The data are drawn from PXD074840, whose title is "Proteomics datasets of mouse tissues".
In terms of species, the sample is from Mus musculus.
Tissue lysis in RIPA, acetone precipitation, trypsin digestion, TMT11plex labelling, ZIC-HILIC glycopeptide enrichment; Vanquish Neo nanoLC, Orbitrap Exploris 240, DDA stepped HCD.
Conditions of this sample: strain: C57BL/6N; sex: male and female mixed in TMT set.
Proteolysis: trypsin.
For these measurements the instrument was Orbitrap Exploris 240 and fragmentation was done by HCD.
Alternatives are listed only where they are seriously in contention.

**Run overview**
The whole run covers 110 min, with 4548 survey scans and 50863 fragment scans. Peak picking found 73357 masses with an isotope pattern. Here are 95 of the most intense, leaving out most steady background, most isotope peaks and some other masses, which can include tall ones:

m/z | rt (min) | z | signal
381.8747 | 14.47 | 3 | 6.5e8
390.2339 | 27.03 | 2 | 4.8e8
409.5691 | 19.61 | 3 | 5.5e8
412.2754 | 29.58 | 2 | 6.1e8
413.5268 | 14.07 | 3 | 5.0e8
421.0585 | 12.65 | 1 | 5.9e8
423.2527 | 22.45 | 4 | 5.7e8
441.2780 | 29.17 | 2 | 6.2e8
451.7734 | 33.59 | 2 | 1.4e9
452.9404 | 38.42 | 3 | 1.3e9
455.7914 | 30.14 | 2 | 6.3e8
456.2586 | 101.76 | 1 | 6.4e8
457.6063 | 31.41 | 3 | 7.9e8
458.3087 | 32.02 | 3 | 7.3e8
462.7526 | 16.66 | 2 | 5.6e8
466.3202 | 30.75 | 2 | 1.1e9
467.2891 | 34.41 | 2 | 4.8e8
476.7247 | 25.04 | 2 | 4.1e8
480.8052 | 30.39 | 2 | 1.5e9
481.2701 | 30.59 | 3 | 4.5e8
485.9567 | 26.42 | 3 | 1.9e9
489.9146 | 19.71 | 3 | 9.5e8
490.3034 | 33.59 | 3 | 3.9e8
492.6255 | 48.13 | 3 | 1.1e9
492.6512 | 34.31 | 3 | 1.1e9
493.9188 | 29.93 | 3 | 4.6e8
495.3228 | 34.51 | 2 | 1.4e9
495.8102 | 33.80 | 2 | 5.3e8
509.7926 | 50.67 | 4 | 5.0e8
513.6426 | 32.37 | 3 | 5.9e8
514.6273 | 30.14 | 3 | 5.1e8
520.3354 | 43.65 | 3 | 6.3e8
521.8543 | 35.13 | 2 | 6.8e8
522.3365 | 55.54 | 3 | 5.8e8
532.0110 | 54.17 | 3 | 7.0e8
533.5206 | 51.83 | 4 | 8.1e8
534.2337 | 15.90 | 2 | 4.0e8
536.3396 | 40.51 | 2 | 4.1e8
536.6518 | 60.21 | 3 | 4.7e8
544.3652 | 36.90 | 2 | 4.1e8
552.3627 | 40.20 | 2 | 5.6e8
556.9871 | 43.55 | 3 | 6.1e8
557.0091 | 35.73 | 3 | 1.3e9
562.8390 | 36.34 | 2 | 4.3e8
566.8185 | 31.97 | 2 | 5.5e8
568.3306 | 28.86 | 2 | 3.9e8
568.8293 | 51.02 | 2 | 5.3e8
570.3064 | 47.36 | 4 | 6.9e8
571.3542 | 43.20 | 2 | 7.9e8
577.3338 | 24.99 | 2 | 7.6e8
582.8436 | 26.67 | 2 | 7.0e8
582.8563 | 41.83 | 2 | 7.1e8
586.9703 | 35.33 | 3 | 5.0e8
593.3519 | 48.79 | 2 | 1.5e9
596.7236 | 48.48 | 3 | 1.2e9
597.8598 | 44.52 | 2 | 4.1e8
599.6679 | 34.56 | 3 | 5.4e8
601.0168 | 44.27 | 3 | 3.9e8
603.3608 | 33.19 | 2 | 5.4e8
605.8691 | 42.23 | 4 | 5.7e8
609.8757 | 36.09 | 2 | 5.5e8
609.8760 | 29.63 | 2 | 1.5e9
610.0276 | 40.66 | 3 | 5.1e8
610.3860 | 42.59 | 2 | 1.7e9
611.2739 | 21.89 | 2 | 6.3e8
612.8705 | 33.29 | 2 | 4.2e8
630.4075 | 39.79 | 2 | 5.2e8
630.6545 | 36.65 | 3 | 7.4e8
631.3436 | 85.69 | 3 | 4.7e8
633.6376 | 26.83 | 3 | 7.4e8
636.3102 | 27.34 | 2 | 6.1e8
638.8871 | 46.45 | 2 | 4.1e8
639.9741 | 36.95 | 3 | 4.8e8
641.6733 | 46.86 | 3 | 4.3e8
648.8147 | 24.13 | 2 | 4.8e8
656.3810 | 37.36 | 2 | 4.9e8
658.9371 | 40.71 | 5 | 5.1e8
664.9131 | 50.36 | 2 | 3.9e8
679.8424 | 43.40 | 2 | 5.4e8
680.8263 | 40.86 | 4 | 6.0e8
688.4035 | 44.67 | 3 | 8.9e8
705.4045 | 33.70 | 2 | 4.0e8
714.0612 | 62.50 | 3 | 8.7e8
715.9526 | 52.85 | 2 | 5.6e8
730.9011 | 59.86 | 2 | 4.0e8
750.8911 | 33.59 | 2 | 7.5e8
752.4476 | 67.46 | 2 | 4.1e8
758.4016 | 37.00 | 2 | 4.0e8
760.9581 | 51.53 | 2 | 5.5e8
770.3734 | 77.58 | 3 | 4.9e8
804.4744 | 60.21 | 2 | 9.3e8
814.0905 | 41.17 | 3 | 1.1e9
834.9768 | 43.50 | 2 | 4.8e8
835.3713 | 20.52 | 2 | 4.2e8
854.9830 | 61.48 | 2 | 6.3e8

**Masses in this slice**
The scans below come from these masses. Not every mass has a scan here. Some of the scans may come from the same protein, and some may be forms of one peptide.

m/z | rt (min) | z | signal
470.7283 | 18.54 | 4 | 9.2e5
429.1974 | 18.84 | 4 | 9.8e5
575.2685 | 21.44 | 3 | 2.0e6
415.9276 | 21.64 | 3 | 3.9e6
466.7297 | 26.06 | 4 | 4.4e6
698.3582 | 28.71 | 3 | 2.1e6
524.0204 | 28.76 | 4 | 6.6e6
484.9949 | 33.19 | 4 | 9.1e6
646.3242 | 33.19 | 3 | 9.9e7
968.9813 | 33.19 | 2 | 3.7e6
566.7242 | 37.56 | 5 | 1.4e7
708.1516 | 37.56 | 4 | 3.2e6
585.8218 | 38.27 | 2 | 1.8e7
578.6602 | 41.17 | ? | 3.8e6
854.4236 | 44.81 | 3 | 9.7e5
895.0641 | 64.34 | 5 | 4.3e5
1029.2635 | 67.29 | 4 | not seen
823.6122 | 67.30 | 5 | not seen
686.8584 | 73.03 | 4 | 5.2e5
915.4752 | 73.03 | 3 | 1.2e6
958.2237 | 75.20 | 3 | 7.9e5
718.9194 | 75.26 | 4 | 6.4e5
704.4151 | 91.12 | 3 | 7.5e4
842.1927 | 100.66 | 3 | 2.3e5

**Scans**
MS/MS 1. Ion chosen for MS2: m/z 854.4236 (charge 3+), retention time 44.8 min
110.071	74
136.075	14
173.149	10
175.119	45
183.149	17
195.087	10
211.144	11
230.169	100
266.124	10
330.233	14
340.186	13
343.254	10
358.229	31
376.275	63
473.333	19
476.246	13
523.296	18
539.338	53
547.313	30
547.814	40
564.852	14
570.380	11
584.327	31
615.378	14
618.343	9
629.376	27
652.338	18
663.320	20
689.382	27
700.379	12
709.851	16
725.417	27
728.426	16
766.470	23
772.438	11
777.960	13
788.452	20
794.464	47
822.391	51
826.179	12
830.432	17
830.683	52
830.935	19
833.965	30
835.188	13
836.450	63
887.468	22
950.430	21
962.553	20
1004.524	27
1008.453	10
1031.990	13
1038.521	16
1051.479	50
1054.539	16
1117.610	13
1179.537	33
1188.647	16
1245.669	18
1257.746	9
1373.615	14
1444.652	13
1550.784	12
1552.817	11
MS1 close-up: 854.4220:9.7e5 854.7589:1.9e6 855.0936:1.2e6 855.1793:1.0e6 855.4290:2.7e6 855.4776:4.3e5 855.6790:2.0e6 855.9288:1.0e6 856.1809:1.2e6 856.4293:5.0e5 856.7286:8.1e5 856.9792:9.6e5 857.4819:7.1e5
Ranking:
  (+229.16)-QPYAVSELAGHQTSAESWGTGR	99%
Fragment matches: 175.12 y1; 663.32 y6; 950.43 y9; 1051.48 y10; 1179.54 y11; 1373.62 y13; 1444.65 y14; 358.23 b1; 618.34 b3; 689.38 b4; 788.45 b5; 1004.52 b7; 1117.61 b8; 1188.65 b9; 1245.67 b10; 330.23 a1; 266.12 internal AGH; 110.07 H immonium; 136.08 Y immonium; 230.17 tag ion

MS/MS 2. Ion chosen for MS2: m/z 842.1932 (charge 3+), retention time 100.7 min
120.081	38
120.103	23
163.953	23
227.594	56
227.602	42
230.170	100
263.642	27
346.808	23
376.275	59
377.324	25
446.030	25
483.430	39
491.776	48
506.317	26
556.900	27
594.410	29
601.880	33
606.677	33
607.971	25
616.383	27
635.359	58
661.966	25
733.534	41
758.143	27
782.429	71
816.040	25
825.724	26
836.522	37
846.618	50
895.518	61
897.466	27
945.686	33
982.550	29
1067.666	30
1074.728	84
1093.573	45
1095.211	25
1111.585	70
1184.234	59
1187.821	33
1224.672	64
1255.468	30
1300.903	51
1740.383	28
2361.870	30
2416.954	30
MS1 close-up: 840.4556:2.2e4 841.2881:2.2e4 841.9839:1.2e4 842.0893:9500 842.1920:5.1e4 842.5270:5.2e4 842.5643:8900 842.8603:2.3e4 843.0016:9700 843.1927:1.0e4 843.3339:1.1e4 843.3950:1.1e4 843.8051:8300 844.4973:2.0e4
Ranking:
  (+229.16)-YLEFISEIIIEVLK(+229.16)K(+229.16)	99%
Fragment matches: 376.28 y1; 733.53 y2; 846.62 y3; 945.69 y4; 1074.73 y5; 1187.82 y6; 594.41 y6++; 1300.90 y7; 506.32 b2; 635.36 b3; 782.43 b4; 895.52 b5; 982.55 b6; 1111.59 b7; 1224.67 b8; 1093.57 b7-H2O; 836.52 parent-NH3+++; 120.08 F immonium; 230.17 tag ion

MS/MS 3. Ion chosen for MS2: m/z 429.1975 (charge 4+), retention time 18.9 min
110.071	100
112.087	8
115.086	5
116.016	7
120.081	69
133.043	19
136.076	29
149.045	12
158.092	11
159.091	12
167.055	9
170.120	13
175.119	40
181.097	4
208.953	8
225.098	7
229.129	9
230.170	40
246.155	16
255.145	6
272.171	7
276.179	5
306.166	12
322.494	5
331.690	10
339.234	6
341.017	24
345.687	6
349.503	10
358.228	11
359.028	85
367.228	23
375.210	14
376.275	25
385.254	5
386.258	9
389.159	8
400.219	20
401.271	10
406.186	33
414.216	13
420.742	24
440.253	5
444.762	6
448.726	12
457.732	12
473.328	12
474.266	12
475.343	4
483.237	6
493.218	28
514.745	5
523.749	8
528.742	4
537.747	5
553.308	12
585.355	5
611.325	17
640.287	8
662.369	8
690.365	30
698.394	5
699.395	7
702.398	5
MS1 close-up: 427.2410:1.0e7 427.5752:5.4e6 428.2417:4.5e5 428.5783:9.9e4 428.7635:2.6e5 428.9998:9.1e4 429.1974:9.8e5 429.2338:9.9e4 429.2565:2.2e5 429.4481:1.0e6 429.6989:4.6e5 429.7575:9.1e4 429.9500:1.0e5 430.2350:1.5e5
Ranking:
  (+229.16)-HWHHSC(+57.02)FSC(+57.02)AR	99%
Fragment matches: 175.12 y1; 246.16 y2; 406.19 y3; 493.22 y4; 640.29 y5; 367.23 b1; 553.31 b2; 690.37 b3; 345.69 b3++; 414.22 b4++; 457.73 b5++; 537.75 b6++; 158.09 y1-NH3; 229.13 y2-NH3; 389.16 y3-NH3; 448.73 b5-H2O++; 528.74 b6-H2O++; 339.23 a1; 662.37 a3; 225.10 internal HS; 110.07 H immonium; 112.09 R-NH3 immonium; 120.08 F immonium; 133.04 C(cam) immonium; 159.09 W immonium; 230.17 tag ion

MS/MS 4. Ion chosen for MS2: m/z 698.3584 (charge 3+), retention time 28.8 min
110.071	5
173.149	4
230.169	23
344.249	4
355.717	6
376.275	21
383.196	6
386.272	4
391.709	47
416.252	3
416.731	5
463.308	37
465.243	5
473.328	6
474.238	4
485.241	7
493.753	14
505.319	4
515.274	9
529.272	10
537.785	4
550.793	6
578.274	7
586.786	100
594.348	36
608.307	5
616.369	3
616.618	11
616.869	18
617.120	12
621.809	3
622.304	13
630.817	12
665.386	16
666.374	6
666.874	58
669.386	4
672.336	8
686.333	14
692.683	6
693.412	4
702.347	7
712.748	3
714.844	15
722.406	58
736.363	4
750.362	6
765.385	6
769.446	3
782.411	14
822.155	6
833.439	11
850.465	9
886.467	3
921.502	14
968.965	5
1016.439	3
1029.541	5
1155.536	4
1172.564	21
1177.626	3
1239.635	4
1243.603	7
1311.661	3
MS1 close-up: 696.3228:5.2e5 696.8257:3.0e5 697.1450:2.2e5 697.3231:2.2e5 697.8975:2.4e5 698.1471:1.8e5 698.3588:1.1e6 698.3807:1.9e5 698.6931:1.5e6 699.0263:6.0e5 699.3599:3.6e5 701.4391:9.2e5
Ranking:
  (+229.16)-RHSGDFGADAQGAMSK(+229.16)	99%
Fragment matches: 376.28 y1; 463.31 y2; 594.35 y3; 665.39 y4; 722.41 y5; 850.47 y6; 921.50 y7; 1311.66 y11; 386.27 b1; 782.41 b5; 391.71 b5++; 465.24 b6++; 493.75 b7++; 529.27 b8++; 1172.56 b9; 586.79 b9++; 1243.60 b10; 622.30 b10++; 686.33 b11++; 714.84 b12++; 750.36 b13++; 833.44 y6-NH3; 416.73 y6-H2O++; 505.32 b2-H2O; 765.39 b5-NH3; 383.20 b5-NH3++; 485.24 b7-NH3++; 1155.54 b9-NH3; 578.27 b9-NH3++; 692.68 parent-NH3+++; 110.07 H immonium; 230.17 tag ion

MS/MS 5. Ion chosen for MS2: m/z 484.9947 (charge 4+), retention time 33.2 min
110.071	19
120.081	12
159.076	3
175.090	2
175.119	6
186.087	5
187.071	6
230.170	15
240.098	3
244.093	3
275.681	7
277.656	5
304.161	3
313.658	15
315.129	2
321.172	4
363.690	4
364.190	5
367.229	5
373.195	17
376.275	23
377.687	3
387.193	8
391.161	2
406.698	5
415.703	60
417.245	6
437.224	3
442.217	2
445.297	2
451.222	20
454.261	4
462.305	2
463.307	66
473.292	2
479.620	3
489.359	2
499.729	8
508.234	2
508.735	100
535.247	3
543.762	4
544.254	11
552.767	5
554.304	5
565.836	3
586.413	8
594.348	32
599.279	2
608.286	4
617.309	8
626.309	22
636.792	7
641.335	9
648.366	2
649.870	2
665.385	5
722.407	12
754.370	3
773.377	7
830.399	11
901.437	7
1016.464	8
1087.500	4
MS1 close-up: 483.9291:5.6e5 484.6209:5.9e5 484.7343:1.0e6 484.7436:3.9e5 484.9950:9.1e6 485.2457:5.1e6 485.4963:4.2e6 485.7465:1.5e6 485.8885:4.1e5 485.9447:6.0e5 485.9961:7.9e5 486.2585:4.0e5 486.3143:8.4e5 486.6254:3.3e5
Compared with scan 4, the neutral mass is about 156.10 Da lighter. Shared peaks include scan 4's y1, y2, y3, y4 and y5. Moved by the same mass, divided by the ion's charge: scan 4's b5 to 626.31 (b4 here), b5++ to 313.66 (b4++ here), b6++ to 387.19 (b5++ here), b7++ to 415.70 (b6++ here), b8++ to 451.22 (b7++ here).
Ranking:
  (+229.16)-HSGDFGADAQGAMSK(+229.16)	99%
Fragment matches: 376.28 y1; 463.31 y2; 594.35 y3; 665.39 y4; 722.41 y5; 367.23 b1; 454.26 b2; 626.31 b4; 313.66 b4++; 773.38 b5; 387.19 b5++; 830.40 b6; 415.70 b6++; 901.44 b7; 451.22 b7++; 1016.46 b8; 508.74 b8++; 1087.50 b9; 544.25 b9++; 608.29 b10++; 636.79 b11++; 445.30 y2-H2O; 406.70 b6-H2O++; 442.22 b7-H2O++; 499.73 b8-H2O++; 535.25 b9-H2O++; 599.28 b10-H2O++; 159.08 internal AD-CO; 186.09 internal QG; 187.07 internal AD; 244.09 internal GAD; 315.13 internal DAQ; 391.16 internal DFGA; 110.07 H immonium; 120.08 F immonium; 230.17 tag ion

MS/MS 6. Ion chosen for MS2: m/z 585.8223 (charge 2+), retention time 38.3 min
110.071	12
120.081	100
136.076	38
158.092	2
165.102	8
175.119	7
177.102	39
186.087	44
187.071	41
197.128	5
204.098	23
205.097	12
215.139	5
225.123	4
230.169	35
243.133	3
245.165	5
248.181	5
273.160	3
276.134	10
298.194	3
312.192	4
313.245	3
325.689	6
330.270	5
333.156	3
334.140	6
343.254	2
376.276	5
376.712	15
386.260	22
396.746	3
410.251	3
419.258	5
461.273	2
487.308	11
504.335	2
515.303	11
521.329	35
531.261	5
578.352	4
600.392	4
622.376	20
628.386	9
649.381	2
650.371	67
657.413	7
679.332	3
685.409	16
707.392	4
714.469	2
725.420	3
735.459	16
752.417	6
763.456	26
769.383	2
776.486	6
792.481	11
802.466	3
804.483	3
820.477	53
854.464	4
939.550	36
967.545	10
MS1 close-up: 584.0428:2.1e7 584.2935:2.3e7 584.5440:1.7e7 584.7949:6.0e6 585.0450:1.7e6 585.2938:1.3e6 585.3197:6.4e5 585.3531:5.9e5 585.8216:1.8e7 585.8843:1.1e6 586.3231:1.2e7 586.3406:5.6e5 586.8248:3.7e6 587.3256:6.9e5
Ranking:
  YK(+229.16)ELGFQG	98%
Fragment matches: 204.10 y2; 521.33 b2; 650.37 b3; 763.46 b4; 820.48 b5; 967.55 b6; 186.09 y2-H2O; 187.07 y2-NH3; 333.16 y3-H2O; 334.14 y3-NH3; 802.47 b5-H2O; 622.38 a3; 735.46 a4; 792.48 a5; 939.55 a6; 177.10 internal GF-CO; 205.10 internal GF; 215.14 internal EL-CO; 225.12 internal EL-H2O; 243.13 internal EL; 276.13 internal FQ; 487.31 internal K(+229.16)E; 600.39 internal K(+229.16)EL; 657.41 internal K(+229.16)ELG; 120.08 F immonium; 136.08 Y immonium; 230.17 tag ion

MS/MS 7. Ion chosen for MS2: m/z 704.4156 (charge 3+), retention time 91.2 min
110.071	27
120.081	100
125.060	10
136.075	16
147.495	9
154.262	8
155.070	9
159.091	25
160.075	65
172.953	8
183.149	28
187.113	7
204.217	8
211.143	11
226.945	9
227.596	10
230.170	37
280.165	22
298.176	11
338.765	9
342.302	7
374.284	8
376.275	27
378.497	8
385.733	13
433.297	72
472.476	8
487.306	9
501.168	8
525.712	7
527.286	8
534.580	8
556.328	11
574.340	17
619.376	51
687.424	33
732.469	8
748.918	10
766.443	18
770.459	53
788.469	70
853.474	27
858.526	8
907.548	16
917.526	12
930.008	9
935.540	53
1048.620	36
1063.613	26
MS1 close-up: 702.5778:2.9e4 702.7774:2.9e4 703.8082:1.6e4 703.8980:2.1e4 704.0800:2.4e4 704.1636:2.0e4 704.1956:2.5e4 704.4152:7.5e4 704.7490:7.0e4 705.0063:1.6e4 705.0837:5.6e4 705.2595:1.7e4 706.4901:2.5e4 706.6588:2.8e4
Ranking:
  (+229.16)-GSLSLTFLPLSFWGK(+229.16)	99%
Fragment matches: 376.28 y1; 433.30 y2; 619.38 y3; 766.44 y4; 853.47 y5; 1063.61 y7; 487.31 b3; 574.34 b4; 687.42 b5; 788.47 b6; 935.54 b7; 1048.62 b8; 556.33 b4-H2O; 770.46 b6-H2O; 917.53 b7-H2O; 907.55 a7; 183.15 internal LP-CO; 211.14 internal LP; 280.17 internal PLS-H2O; 298.18 internal PLS; 120.08 F immonium; 159.09 W immonium; 230.17 tag ion

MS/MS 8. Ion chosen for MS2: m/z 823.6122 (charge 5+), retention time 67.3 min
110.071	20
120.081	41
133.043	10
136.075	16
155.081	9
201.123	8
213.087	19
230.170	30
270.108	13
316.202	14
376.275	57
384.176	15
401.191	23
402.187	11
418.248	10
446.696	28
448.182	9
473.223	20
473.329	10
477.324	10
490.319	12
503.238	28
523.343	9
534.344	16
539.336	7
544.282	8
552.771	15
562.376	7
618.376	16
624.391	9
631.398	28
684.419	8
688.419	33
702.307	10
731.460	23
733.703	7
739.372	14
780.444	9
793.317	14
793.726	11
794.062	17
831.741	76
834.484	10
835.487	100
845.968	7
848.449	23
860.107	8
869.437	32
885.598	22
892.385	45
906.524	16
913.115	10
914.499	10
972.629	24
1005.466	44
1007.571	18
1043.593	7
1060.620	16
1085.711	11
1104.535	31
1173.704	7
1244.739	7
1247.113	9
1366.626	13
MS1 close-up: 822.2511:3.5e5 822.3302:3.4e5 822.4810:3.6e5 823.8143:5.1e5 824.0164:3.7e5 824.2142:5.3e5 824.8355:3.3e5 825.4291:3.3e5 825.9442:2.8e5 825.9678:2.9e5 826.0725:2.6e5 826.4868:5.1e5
Ranking:
  (+229.16)-LFPSGLDQK(+229.16)DMHGDSEYNIMFGPDIC(+57.02)GPGTK(+229.16)	99%
Fragment matches: 376.28 y1; 477.32 y2; 534.34 y3; 631.40 y4; 316.20 y4++; 688.42 y5; 848.45 y6; 490.32 b2; 780.44 b10++; 845.97 b11++; 914.50 b12++; 739.37 b16+++; 793.73 b17+++; 1247.11 b18++; 831.74 b18+++; 869.44 b19+++; 913.12 b20+++; 270.11 internal GPD; 110.07 H immonium; 120.08 F immonium; 133.04 C(cam) immonium; 136.08 Y immonium; 230.17 tag ion; 794.06 b17+++ isotope

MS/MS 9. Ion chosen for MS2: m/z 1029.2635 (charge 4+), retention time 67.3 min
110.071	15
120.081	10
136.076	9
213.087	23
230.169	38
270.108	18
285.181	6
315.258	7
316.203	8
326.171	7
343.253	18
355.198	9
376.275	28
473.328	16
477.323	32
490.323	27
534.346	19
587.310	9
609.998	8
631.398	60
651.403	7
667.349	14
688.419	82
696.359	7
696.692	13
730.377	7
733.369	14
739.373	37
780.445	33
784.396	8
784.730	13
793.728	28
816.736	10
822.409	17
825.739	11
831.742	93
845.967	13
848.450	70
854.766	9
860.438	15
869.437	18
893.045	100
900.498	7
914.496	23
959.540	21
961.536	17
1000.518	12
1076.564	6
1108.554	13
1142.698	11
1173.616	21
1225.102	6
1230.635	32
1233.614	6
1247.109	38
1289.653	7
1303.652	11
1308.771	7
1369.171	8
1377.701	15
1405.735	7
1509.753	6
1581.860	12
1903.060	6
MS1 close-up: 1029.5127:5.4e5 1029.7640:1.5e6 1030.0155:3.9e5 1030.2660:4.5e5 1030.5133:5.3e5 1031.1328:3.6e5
Same neutral mass as scan 8, in a different charge state and at about the same time. Recurring here: scan 8's b19+++, y1, y2, y3, y4, y4++, y5 and y6.
Ranking:
  (+229.16)-LFPSGLDQK(+229.16)DMHGDSEYNIMFGPDIC(+57.02)GPGTK(+229.16)	99%
Fragment matches: 376.28 y1; 477.32 y2; 534.35 y3; 631.40 y4; 316.20 y4++; 688.42 y5; 848.45 y6; 961.54 y7; 1076.56 y8; 1173.62 y9; 587.31 y9++; 1230.64 y10; 1377.70 y11; 343.25 b1; 490.32 b2; 959.54 b7; 780.45 b10++; 845.97 b11++; 914.50 b12++; 610.00 b12+++; 1000.52 b14++; 667.35 b14+++; 696.36 b15+++; 1108.55 b16++; 739.37 b16+++; 793.73 b17+++; 1247.11 b18++; 831.74 b18+++; 1303.65 b19++; 869.44 b19+++; 1369.17 b20++; 315.26 a1; 213.09 internal PD; 270.11 internal GPD; 326.17 internal PDI; 355.20 internal PSGL; 110.07 H immonium; 120.08 F immonium; 136.08 Y immonium; 230.17 tag ion; 696.69 b15+++ isotope

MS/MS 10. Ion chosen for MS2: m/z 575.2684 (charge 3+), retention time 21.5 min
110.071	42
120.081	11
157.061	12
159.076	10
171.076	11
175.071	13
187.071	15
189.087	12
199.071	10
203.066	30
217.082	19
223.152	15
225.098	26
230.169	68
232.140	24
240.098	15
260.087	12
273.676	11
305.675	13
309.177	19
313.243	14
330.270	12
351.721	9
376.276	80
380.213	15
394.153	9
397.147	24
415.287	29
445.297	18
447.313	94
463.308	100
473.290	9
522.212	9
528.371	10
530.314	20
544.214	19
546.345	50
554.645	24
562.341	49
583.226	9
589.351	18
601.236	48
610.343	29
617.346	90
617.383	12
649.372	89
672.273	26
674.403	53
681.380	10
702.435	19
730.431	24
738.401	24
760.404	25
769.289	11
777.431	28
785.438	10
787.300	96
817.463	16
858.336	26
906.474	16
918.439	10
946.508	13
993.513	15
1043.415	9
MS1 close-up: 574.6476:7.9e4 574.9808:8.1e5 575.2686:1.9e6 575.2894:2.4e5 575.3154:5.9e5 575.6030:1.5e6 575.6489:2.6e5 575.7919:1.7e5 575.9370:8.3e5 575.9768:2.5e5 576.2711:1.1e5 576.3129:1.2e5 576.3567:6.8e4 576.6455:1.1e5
Ranking:
  HSGDFGADAQGAM(+15.99)SK(+229.16)	99%
Fragment matches: 376.28 y1; 463.31 y2; 610.34 y3; 305.68 y3++; 681.38 y4; 738.40 y5; 225.10 b2; 397.15 b4; 544.21 b5; 601.24 b6; 672.27 b7; 787.30 b8; 394.15 b8++; 858.34 b9; 1043.42 b11; 522.21 b11++; 445.30 y2-H2O; 223.15 y2-H2O++; 546.35 y3-CH4SO; 273.68 y3-CH4SO++; 617.38 y4-CH4SO; 674.40 y5-CH4SO; 583.23 b6-H2O; 769.29 b8-H2O; 260.09 internal SGD; 110.07 H immonium; 120.08 F immonium; 230.17 tag ion

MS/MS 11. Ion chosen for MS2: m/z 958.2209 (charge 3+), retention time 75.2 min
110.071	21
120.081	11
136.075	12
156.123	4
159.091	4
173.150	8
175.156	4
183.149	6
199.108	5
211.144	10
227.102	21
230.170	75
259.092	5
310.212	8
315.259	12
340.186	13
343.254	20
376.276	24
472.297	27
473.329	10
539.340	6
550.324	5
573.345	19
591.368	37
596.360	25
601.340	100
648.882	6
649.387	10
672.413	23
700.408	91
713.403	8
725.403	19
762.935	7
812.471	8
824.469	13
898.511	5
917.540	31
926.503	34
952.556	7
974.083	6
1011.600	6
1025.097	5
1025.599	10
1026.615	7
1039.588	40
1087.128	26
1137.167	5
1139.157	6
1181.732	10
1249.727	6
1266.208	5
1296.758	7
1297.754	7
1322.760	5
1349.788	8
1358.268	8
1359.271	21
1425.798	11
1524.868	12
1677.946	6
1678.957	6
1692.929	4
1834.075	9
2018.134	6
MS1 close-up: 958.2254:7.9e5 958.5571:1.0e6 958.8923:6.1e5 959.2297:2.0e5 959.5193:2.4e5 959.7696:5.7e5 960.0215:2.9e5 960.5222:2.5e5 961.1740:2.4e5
Ranking:
  (+229.16)-IEEVPELPLVVEDK(+229.16)VEGYK(+229.16)	99%
Fragment matches: 376.28 y1; 539.34 y2; 596.36 y3; 725.40 y4; 824.47 y5; 1181.73 y6; 591.37 y6++; 1296.76 y7; 648.88 y7++; 1425.80 y8; 713.40 y8++; 1524.87 y9; 762.94 y9++; 812.47 y10++; 1834.08 y12; 917.54 y12++; 974.08 y13++; 1087.13 y15++; 343.25 b1; 472.30 b2; 601.34 b3; 700.41 b4; 926.50 b6; 1039.59 b7; 1249.73 b9; 1025.10 b14++; 1139.16 b16++; 315.26 a1; 573.35 a3; 672.41 a4; 898.51 a6; 952.56 parent-NH3+++; 183.15 internal LP-CO; 199.11 internal PE-CO; 211.14 internal LP; 227.10 internal PE; 259.09 internal EE; 310.21 internal PLV; 340.19 internal PEL; 550.32 internal PELPL; 136.08 Y immonium; 230.17 tag ion; 649.39 y7++ isotope; 1025.60 b14++ isotope; 1297.75 y7 isotope

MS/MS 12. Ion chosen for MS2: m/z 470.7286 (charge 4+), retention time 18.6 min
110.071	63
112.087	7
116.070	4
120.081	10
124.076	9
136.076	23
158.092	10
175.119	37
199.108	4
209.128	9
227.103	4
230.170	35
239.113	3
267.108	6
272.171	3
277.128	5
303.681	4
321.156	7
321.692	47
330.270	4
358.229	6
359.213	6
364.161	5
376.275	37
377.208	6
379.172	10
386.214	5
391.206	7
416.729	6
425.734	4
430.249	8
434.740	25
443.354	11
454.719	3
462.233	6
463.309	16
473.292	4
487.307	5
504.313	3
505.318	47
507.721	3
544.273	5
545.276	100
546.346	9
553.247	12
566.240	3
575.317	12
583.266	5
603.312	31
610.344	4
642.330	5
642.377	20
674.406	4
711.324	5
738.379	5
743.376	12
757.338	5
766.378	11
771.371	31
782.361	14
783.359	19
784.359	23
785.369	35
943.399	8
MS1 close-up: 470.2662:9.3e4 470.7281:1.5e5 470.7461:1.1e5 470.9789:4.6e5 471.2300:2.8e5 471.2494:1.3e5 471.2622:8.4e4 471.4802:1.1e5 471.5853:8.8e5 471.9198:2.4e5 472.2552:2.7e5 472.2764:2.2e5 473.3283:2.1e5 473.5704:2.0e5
Compared with scan 10, the neutral mass is about 156.10 Da heavier. Recurring here: that scan's y1, y2 and y3. Shifted by that mass: that scan's b4 to 553.25 (b5 here), b6 to 757.34 (b7 here), b8 to 943.40 (b9 here).
Ranking:
  RHSGDFGADAQGAM(+15.99)SK(+229.16)	85%
Fragment matches: 376.28 y1; 463.31 y2; 610.34 y3; 553.25 b5; 277.13 b5++; 757.34 b7; 379.17 b7++; 943.40 b9; 507.72 b10++; 546.35 y3-CH4SO; 674.41 y5-CH4SO; 110.07 H immonium; 112.09 R-NH3 immonium; 120.08 F immonium; 230.17 tag ion

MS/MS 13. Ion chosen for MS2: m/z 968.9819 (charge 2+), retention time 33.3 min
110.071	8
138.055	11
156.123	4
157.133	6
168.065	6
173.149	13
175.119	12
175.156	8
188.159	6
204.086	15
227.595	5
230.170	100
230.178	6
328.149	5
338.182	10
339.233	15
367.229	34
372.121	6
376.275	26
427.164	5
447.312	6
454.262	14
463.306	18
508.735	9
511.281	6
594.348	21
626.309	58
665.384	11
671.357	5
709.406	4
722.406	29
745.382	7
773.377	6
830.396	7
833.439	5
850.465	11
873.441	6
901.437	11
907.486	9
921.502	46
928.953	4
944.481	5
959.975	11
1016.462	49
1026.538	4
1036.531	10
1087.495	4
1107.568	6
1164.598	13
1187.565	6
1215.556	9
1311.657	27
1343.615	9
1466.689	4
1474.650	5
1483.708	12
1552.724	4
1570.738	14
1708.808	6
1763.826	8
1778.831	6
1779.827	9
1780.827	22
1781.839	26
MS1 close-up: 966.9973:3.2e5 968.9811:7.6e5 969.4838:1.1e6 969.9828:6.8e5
The same neutral mass as scan 5, in a different charge state and at about the same time. Shared peaks include scan 5's b8, b8++, b9, y1, y2, y3, y4 and y5.
Ranking:
  (+229.16)-HSGDFGADAQGAMSK(+229.16)	99%
Fragment matches: 376.28 y1; 463.31 y2; 594.35 y3; 665.38 y4; 722.41 y5; 850.47 y6; 921.50 y7; 1036.53 y8; 1107.57 y9; 1164.60 y10; 1311.66 y11; 1483.71 y13; 1570.74 y14; 367.23 b1; 454.26 b2; 511.28 b3; 626.31 b4; 773.38 b5; 830.40 b6; 901.44 b7; 1016.46 b8; 508.74 b8++; 1087.50 b9; 1215.56 b10; 1343.62 b12; 1474.65 b13; 833.44 y6-NH3; 1466.69 y13-NH3; 1552.72 y14-H2O; 339.23 a1; 745.38 a5; 873.44 a7; 1187.57 a10; 959.98 parent-H2O++; 110.07 H immonium; 230.17 tag ion

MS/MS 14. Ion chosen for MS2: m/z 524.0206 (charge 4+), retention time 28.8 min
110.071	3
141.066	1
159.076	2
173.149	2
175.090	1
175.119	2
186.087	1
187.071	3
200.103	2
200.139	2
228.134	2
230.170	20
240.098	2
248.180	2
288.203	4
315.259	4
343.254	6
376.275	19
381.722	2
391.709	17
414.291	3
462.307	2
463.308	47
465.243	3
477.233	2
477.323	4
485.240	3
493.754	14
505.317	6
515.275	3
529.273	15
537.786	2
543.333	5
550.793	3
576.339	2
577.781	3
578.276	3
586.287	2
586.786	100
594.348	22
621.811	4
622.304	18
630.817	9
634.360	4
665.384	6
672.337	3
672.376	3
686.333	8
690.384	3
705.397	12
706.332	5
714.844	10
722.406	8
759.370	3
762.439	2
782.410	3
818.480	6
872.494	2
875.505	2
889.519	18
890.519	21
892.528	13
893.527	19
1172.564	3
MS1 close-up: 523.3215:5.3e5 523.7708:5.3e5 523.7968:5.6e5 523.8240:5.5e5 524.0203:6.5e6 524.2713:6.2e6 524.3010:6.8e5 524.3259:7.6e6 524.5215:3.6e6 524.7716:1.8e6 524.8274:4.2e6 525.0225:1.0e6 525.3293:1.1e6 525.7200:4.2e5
The same neutral mass as scan 4, at another charge and at about the same time. The peaks in common include scan 4's b10++, b11++, b12++, y1, y2, y3, y4 and y5.
Ranking:
  (+229.16)-RHSGDFGADAQGAMSK(+229.16)	99%
Fragment matches: 376.28 y1; 463.31 y2; 594.35 y3; 665.38 y4; 722.41 y5; 782.41 b5; 391.71 b5++; 465.24 b6++; 493.75 b7++; 529.27 b8++; 1172.56 b9; 586.79 b9++; 622.30 b10++; 686.33 b11++; 714.84 b12++; 576.34 y3-H2O; 505.32 b2-H2O; 485.24 b7-NH3++; 577.78 b9-H2O++; 578.28 b9-NH3++; 706.33 b12-NH3++; 159.08 internal AD-CO; 186.09 internal QG; 187.07 internal AD; 200.10 internal AQ; 110.07 H immonium; 230.17 tag ion

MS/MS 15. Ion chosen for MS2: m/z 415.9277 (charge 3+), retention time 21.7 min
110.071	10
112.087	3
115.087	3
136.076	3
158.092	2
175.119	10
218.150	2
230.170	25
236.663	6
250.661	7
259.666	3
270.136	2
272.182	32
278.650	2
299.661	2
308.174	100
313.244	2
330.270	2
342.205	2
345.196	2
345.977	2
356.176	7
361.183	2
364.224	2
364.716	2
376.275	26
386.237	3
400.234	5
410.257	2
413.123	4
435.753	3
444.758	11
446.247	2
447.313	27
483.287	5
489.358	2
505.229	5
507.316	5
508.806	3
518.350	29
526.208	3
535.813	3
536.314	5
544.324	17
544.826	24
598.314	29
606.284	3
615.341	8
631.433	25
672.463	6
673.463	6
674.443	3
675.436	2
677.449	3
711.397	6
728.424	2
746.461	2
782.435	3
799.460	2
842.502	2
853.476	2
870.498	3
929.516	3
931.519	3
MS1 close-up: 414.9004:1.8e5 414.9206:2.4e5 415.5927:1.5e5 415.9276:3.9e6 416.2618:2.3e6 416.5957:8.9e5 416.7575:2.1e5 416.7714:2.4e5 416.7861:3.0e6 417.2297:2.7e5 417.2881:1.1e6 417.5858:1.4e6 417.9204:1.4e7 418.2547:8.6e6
Ranking:
  (+229.16)-RNDIAAK(+229.16)	98%
Fragment matches: 376.28 y1; 447.31 y2; 518.35 y3; 631.43 y4; 746.46 y5; 250.66 b2++; 615.34 b3; 308.17 b3++; 728.42 b4; 364.72 b4++; 799.46 b5; 400.23 b5++; 870.50 b6; 435.75 b6++; 483.29 b2-NH3; 598.31 b3-NH3; 299.66 b3-NH3++; 711.40 b4-NH3; 782.44 b5-NH3; 853.48 b6-NH3; 842.50 a6; 112.09 R-NH3 immonium; 230.17 tag ion

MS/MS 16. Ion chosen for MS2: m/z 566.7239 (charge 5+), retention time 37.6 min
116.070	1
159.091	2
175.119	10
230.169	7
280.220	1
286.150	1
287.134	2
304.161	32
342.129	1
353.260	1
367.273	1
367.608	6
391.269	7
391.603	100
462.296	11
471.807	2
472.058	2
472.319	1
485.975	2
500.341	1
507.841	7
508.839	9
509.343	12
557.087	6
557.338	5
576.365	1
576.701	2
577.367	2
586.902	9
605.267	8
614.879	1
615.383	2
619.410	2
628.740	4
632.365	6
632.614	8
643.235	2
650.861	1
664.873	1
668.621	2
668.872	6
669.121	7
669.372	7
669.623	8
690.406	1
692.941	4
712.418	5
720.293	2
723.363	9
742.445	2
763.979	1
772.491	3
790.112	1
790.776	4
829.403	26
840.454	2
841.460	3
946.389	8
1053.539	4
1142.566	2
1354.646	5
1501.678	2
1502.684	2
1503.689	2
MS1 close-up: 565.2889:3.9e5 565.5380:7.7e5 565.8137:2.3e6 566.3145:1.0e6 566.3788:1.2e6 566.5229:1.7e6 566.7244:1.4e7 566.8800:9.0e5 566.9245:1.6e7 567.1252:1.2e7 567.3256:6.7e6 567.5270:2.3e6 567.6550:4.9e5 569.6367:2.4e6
Ranking:
  (+229.16)-K(+229.16)IK(+229.16)DPDAAK(+229.16)PEDWDER	99%
Fragment matches: 175.12 y1; 304.16 y2; 605.27 y4; 720.29 y5; 946.39 y7; 723.36 y10++; 829.40 y12++; 353.26 b3+++; 586.90 b4++; 391.60 b4+++; 692.94 b6++; 462.30 b6+++; 485.98 b7+++; 763.98 b8++; 628.74 b9+++; 742.45 b12+++; 286.15 y2-H2O; 287.13 y2-NH3; 342.13 internal PED; 500.34 internal AAK(+229.16); 643.24 internal PEDWD; 712.42 internal PDAAK(+229.16); 159.09 W immonium; 230.17 tag ion

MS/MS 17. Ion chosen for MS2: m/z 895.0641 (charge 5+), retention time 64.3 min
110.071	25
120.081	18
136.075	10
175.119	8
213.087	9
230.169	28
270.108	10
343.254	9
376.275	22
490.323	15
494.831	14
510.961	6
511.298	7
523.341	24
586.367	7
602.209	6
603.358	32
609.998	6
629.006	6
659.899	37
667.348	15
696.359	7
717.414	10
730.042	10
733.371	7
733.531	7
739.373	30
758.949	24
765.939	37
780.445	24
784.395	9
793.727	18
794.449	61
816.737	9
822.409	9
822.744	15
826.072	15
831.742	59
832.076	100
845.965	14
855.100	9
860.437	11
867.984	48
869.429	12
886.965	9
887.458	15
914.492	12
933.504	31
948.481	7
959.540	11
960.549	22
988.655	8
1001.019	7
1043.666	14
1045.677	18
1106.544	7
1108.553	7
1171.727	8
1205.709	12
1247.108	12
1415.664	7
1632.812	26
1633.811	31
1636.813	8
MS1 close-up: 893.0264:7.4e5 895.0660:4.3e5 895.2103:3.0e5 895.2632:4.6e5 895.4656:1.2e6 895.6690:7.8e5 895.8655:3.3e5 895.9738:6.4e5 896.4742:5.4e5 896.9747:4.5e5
Relative to scan 9, this peptide measures about 357.26 Da heavier. Recurring here: scan 9's b15+++, b16++, b16+++, b17+++, b18++, b18+++, b19+++ and y1. Shifted by that mass, divided by the ion's charge: that scan's y4 to 988.66 (y5 here), y4++ to 494.83 (y5++ here), y5 to 1045.68 (y6 here), y6 to 1205.71 (y7 here), y9++ to 765.94 (y10++ here).
Ranking:
  (+229.16)-LFPSGLDQK(+229.16)DMHGDSEYNIMFGPDIC(+57.02)GPGTK(+229.16)K(+229.16)	99%
Fragment matches: 376.28 y1; 733.53 y2; 988.66 y5; 494.83 y5++; 1045.68 y6; 523.34 y6++; 1205.71 y7; 603.36 y7++; 659.90 y8++; 717.41 y9++; 765.94 y10++; 510.96 y10+++; 794.45 y11++; 867.98 y12++; 933.50 y13++; 343.25 b1; 490.32 b2; 959.54 b7; 780.45 b10++; 845.97 b11++; 914.49 b12++; 610.00 b12+++; 629.01 b13+++; 667.35 b14+++; 696.36 b15+++; 1108.55 b16++; 739.37 b16+++; 793.73 b17+++; 1247.11 b18++; 831.74 b18+++; 869.43 b19+++; 1633.81 b25++; 213.09 internal PD; 270.11 internal GPD; 110.07 H immonium; 120.08 F immonium; 136.08 Y immonium; 230.17 tag ion; 511.30 y10+++ isotope; 832.08 b18+++ isotope

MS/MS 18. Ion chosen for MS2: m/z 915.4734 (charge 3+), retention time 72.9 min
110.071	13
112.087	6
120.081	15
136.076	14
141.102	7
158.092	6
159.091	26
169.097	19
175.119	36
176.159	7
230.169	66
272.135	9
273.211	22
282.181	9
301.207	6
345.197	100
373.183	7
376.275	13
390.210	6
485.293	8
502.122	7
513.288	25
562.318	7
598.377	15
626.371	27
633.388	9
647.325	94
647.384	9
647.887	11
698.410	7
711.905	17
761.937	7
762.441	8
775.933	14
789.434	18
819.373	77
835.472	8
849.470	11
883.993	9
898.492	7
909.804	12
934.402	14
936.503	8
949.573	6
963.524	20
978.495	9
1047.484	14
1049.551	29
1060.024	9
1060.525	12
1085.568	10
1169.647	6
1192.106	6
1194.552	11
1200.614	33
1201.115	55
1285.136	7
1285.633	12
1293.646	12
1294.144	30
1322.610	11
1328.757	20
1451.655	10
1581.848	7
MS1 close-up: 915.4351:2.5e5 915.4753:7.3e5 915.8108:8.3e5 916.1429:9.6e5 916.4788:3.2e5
Ranking:
  (+229.16)-DPAIYFK(+229.16)EQFLDGDAWTNR	99%
Fragment matches: 175.12 y1; 390.21 y3; 647.33 y5; 819.37 y7; 934.40 y8; 1047.48 y9; 1194.55 y10; 1322.61 y11; 1451.66 y12; 978.50 y14++; 1060.02 y15++; 1200.61 y18++; 345.20 b1; 513.29 b3; 626.37 b4; 789.43 b5; 936.50 b6; 647.38 b7++; 711.91 b8++; 775.93 b9++; 849.47 b10++; 963.52 b12++; 1049.55 b14++; 158.09 y1-NH3; 272.14 y2-NH3; 373.18 y3-NH3; 1192.11 y18-NH3++; 485.29 a3; 598.38 a4; 909.80 parent-NH3+++; 141.10 internal PA-CO; 169.10 internal PA; 282.18 internal PAI; 949.57 internal PAIYFK(+229.16); 112.09 R-NH3 immonium; 120.08 F immonium; 136.08 Y immonium; 159.09 W immonium; 230.17 tag ion; 647.89 b7++ isotope; 1060.53 y15++ isotope; 1201.12 y18++ isotope

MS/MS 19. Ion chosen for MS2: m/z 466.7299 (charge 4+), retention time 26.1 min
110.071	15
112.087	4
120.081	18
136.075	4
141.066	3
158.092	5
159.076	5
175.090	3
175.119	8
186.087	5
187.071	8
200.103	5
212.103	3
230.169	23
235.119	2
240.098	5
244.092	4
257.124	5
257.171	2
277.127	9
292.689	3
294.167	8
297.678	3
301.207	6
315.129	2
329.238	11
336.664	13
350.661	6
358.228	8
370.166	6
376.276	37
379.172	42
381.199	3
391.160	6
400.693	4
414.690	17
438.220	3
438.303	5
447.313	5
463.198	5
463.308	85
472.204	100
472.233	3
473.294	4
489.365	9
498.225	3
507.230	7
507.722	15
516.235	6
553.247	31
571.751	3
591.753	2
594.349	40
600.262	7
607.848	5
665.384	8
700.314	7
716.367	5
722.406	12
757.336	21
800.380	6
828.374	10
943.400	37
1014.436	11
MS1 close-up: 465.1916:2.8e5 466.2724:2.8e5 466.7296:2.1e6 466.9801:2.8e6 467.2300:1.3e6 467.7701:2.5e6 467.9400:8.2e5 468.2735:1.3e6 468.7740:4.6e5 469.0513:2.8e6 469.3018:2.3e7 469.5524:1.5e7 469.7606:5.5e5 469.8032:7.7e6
Against scan 14, the neutral mass is about 229.16 Da lighter. Recurring here: scan 14's y1, y2, y3, y4 and y5. Moved by the same mass, divided by the ion's charge: that scan's b5 to 553.25, b5++ to 277.13, b6++ to 350.66, b7++ to 379.17, b8++ to 414.69.
Ranking:
  RHSGDFGADAQGAMSK(+229.16)	99%
Fragment matches: 376.28 y1; 463.31 y2; 594.35 y3; 297.68 y3++; 665.38 y4; 722.41 y5; 294.17 b2; 381.20 b3; 438.22 b4; 553.25 b5; 277.13 b5++; 700.31 b6; 350.66 b6++; 757.34 b7; 379.17 b7++; 828.37 b8; 414.69 b8++; 943.40 b9; 472.20 b9++; 1014.44 b10; 507.72 b10++; 571.75 b11++; 600.26 b12++; 370.17 b7-H2O++; 463.20 b9-H2O++; 591.75 b12-NH3++; 800.38 a8; 158.09 internal QG-CO; 159.08 internal AD-CO; 186.09 internal QG; 187.07 internal AD; 200.10 internal AQ; 244.09 internal GAD; 257.12 internal AQG; 315.13 internal DAQ; 391.16 internal DFGA; 110.07 H immonium; 112.09 R-NH3 immonium; 120.08 F immonium; 230.17 tag ion

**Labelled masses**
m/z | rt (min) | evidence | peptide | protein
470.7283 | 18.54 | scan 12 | RHSGDFGADAQGAM(+15.99)SK(+229.16) | Mb
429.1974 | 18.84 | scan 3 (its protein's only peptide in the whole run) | (+229.16)-HWHHSC(+57.02)FSC(+57.02)AR | Fhl3 (rests on one peptide)
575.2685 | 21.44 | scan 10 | HSGDFGADAQGAM(+15.99)SK(+229.16) | Mb
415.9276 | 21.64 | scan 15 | (+229.16)-RNDIAAK(+229.16) | Mb
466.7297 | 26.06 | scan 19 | RHSGDFGADAQGAMSK(+229.16) | Mb
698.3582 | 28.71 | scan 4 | (+229.16)-RHSGDFGADAQGAMSK(+229.16) | Mb
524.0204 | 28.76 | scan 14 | (+229.16)-RHSGDFGADAQGAMSK(+229.16) | Mb
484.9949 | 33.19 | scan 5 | (+229.16)-HSGDFGADAQGAMSK(+229.16) | Mb
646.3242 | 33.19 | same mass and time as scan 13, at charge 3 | (+229.16)-HSGDFGADAQGAMSK(+229.16) | Mb
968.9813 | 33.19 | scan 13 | (+229.16)-HSGDFGADAQGAMSK(+229.16) | Mb
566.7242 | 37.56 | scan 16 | (+229.16)-K(+229.16)IK(+229.16)DPDAAK(+229.16)PEDWDER | Calr
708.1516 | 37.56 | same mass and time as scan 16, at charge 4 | (+229.16)-K(+229.16)IK(+229.16)DPDAAK(+229.16)PEDWDER | Calr
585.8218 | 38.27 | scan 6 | YK(+229.16)ELGFQG | Mb
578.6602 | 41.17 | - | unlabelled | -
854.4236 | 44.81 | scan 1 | (+229.16)-QPYAVSELAGHQTSAESWGTGR | Rpl4
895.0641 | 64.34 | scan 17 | (+229.16)-LFPSGLDQK(+229.16)DMHGDSEYNIMFGPDIC(+57.02)GPGTK(+229.16)K(+229.16) | Calr
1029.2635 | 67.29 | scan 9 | (+229.16)-LFPSGLDQK(+229.16)DMHGDSEYNIMFGPDIC(+57.02)GPGTK(+229.16) | Calr
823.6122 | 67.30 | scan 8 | (+229.16)-LFPSGLDQK(+229.16)DMHGDSEYNIMFGPDIC(+57.02)GPGTK(+229.16) | Calr
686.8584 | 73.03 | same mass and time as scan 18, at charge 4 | (+229.16)-DPAIYFK(+229.16)EQFLDGDAWTNR | Calr
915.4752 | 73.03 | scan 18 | (+229.16)-DPAIYFK(+229.16)EQFLDGDAWTNR | Calr
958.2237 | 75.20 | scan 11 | (+229.16)-IEEVPELPLVVEDK(+229.16)VEGYK(+229.16) | Rpl4
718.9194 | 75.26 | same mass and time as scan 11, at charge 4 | (+229.16)-IEEVPELPLVVEDK(+229.16)VEGYK(+229.16) | Rpl4
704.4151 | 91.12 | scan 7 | (+229.16)-GSLSLTFLPLSFWGK(+229.16) | Cd109
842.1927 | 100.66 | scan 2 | (+229.16)-YLEFISEIIIEVLK(+229.16)K(+229.16) | Mb

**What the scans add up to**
- Scans 1 and 11: 2 peptides of Large ribosomal subunit protein uL4 (Rpl4, Q9D8E6). These scans cover residues 50-71 and 144-162 of its 419 residues.
- Scans 2, 4, 5, 6, 10, 12, 13, 14, 15 and 19: 5 peptides of Myoglobin (Mb, P04247). These scans cover residues 104-134 and 140-154 of its 154 residues.
- Scans 8, 9, 16, 17 and 18: 4 peptides of Calreticulin (Calr, P14211). These scans cover residues 18-36, 112-143 and 207-222 of its 416 residues.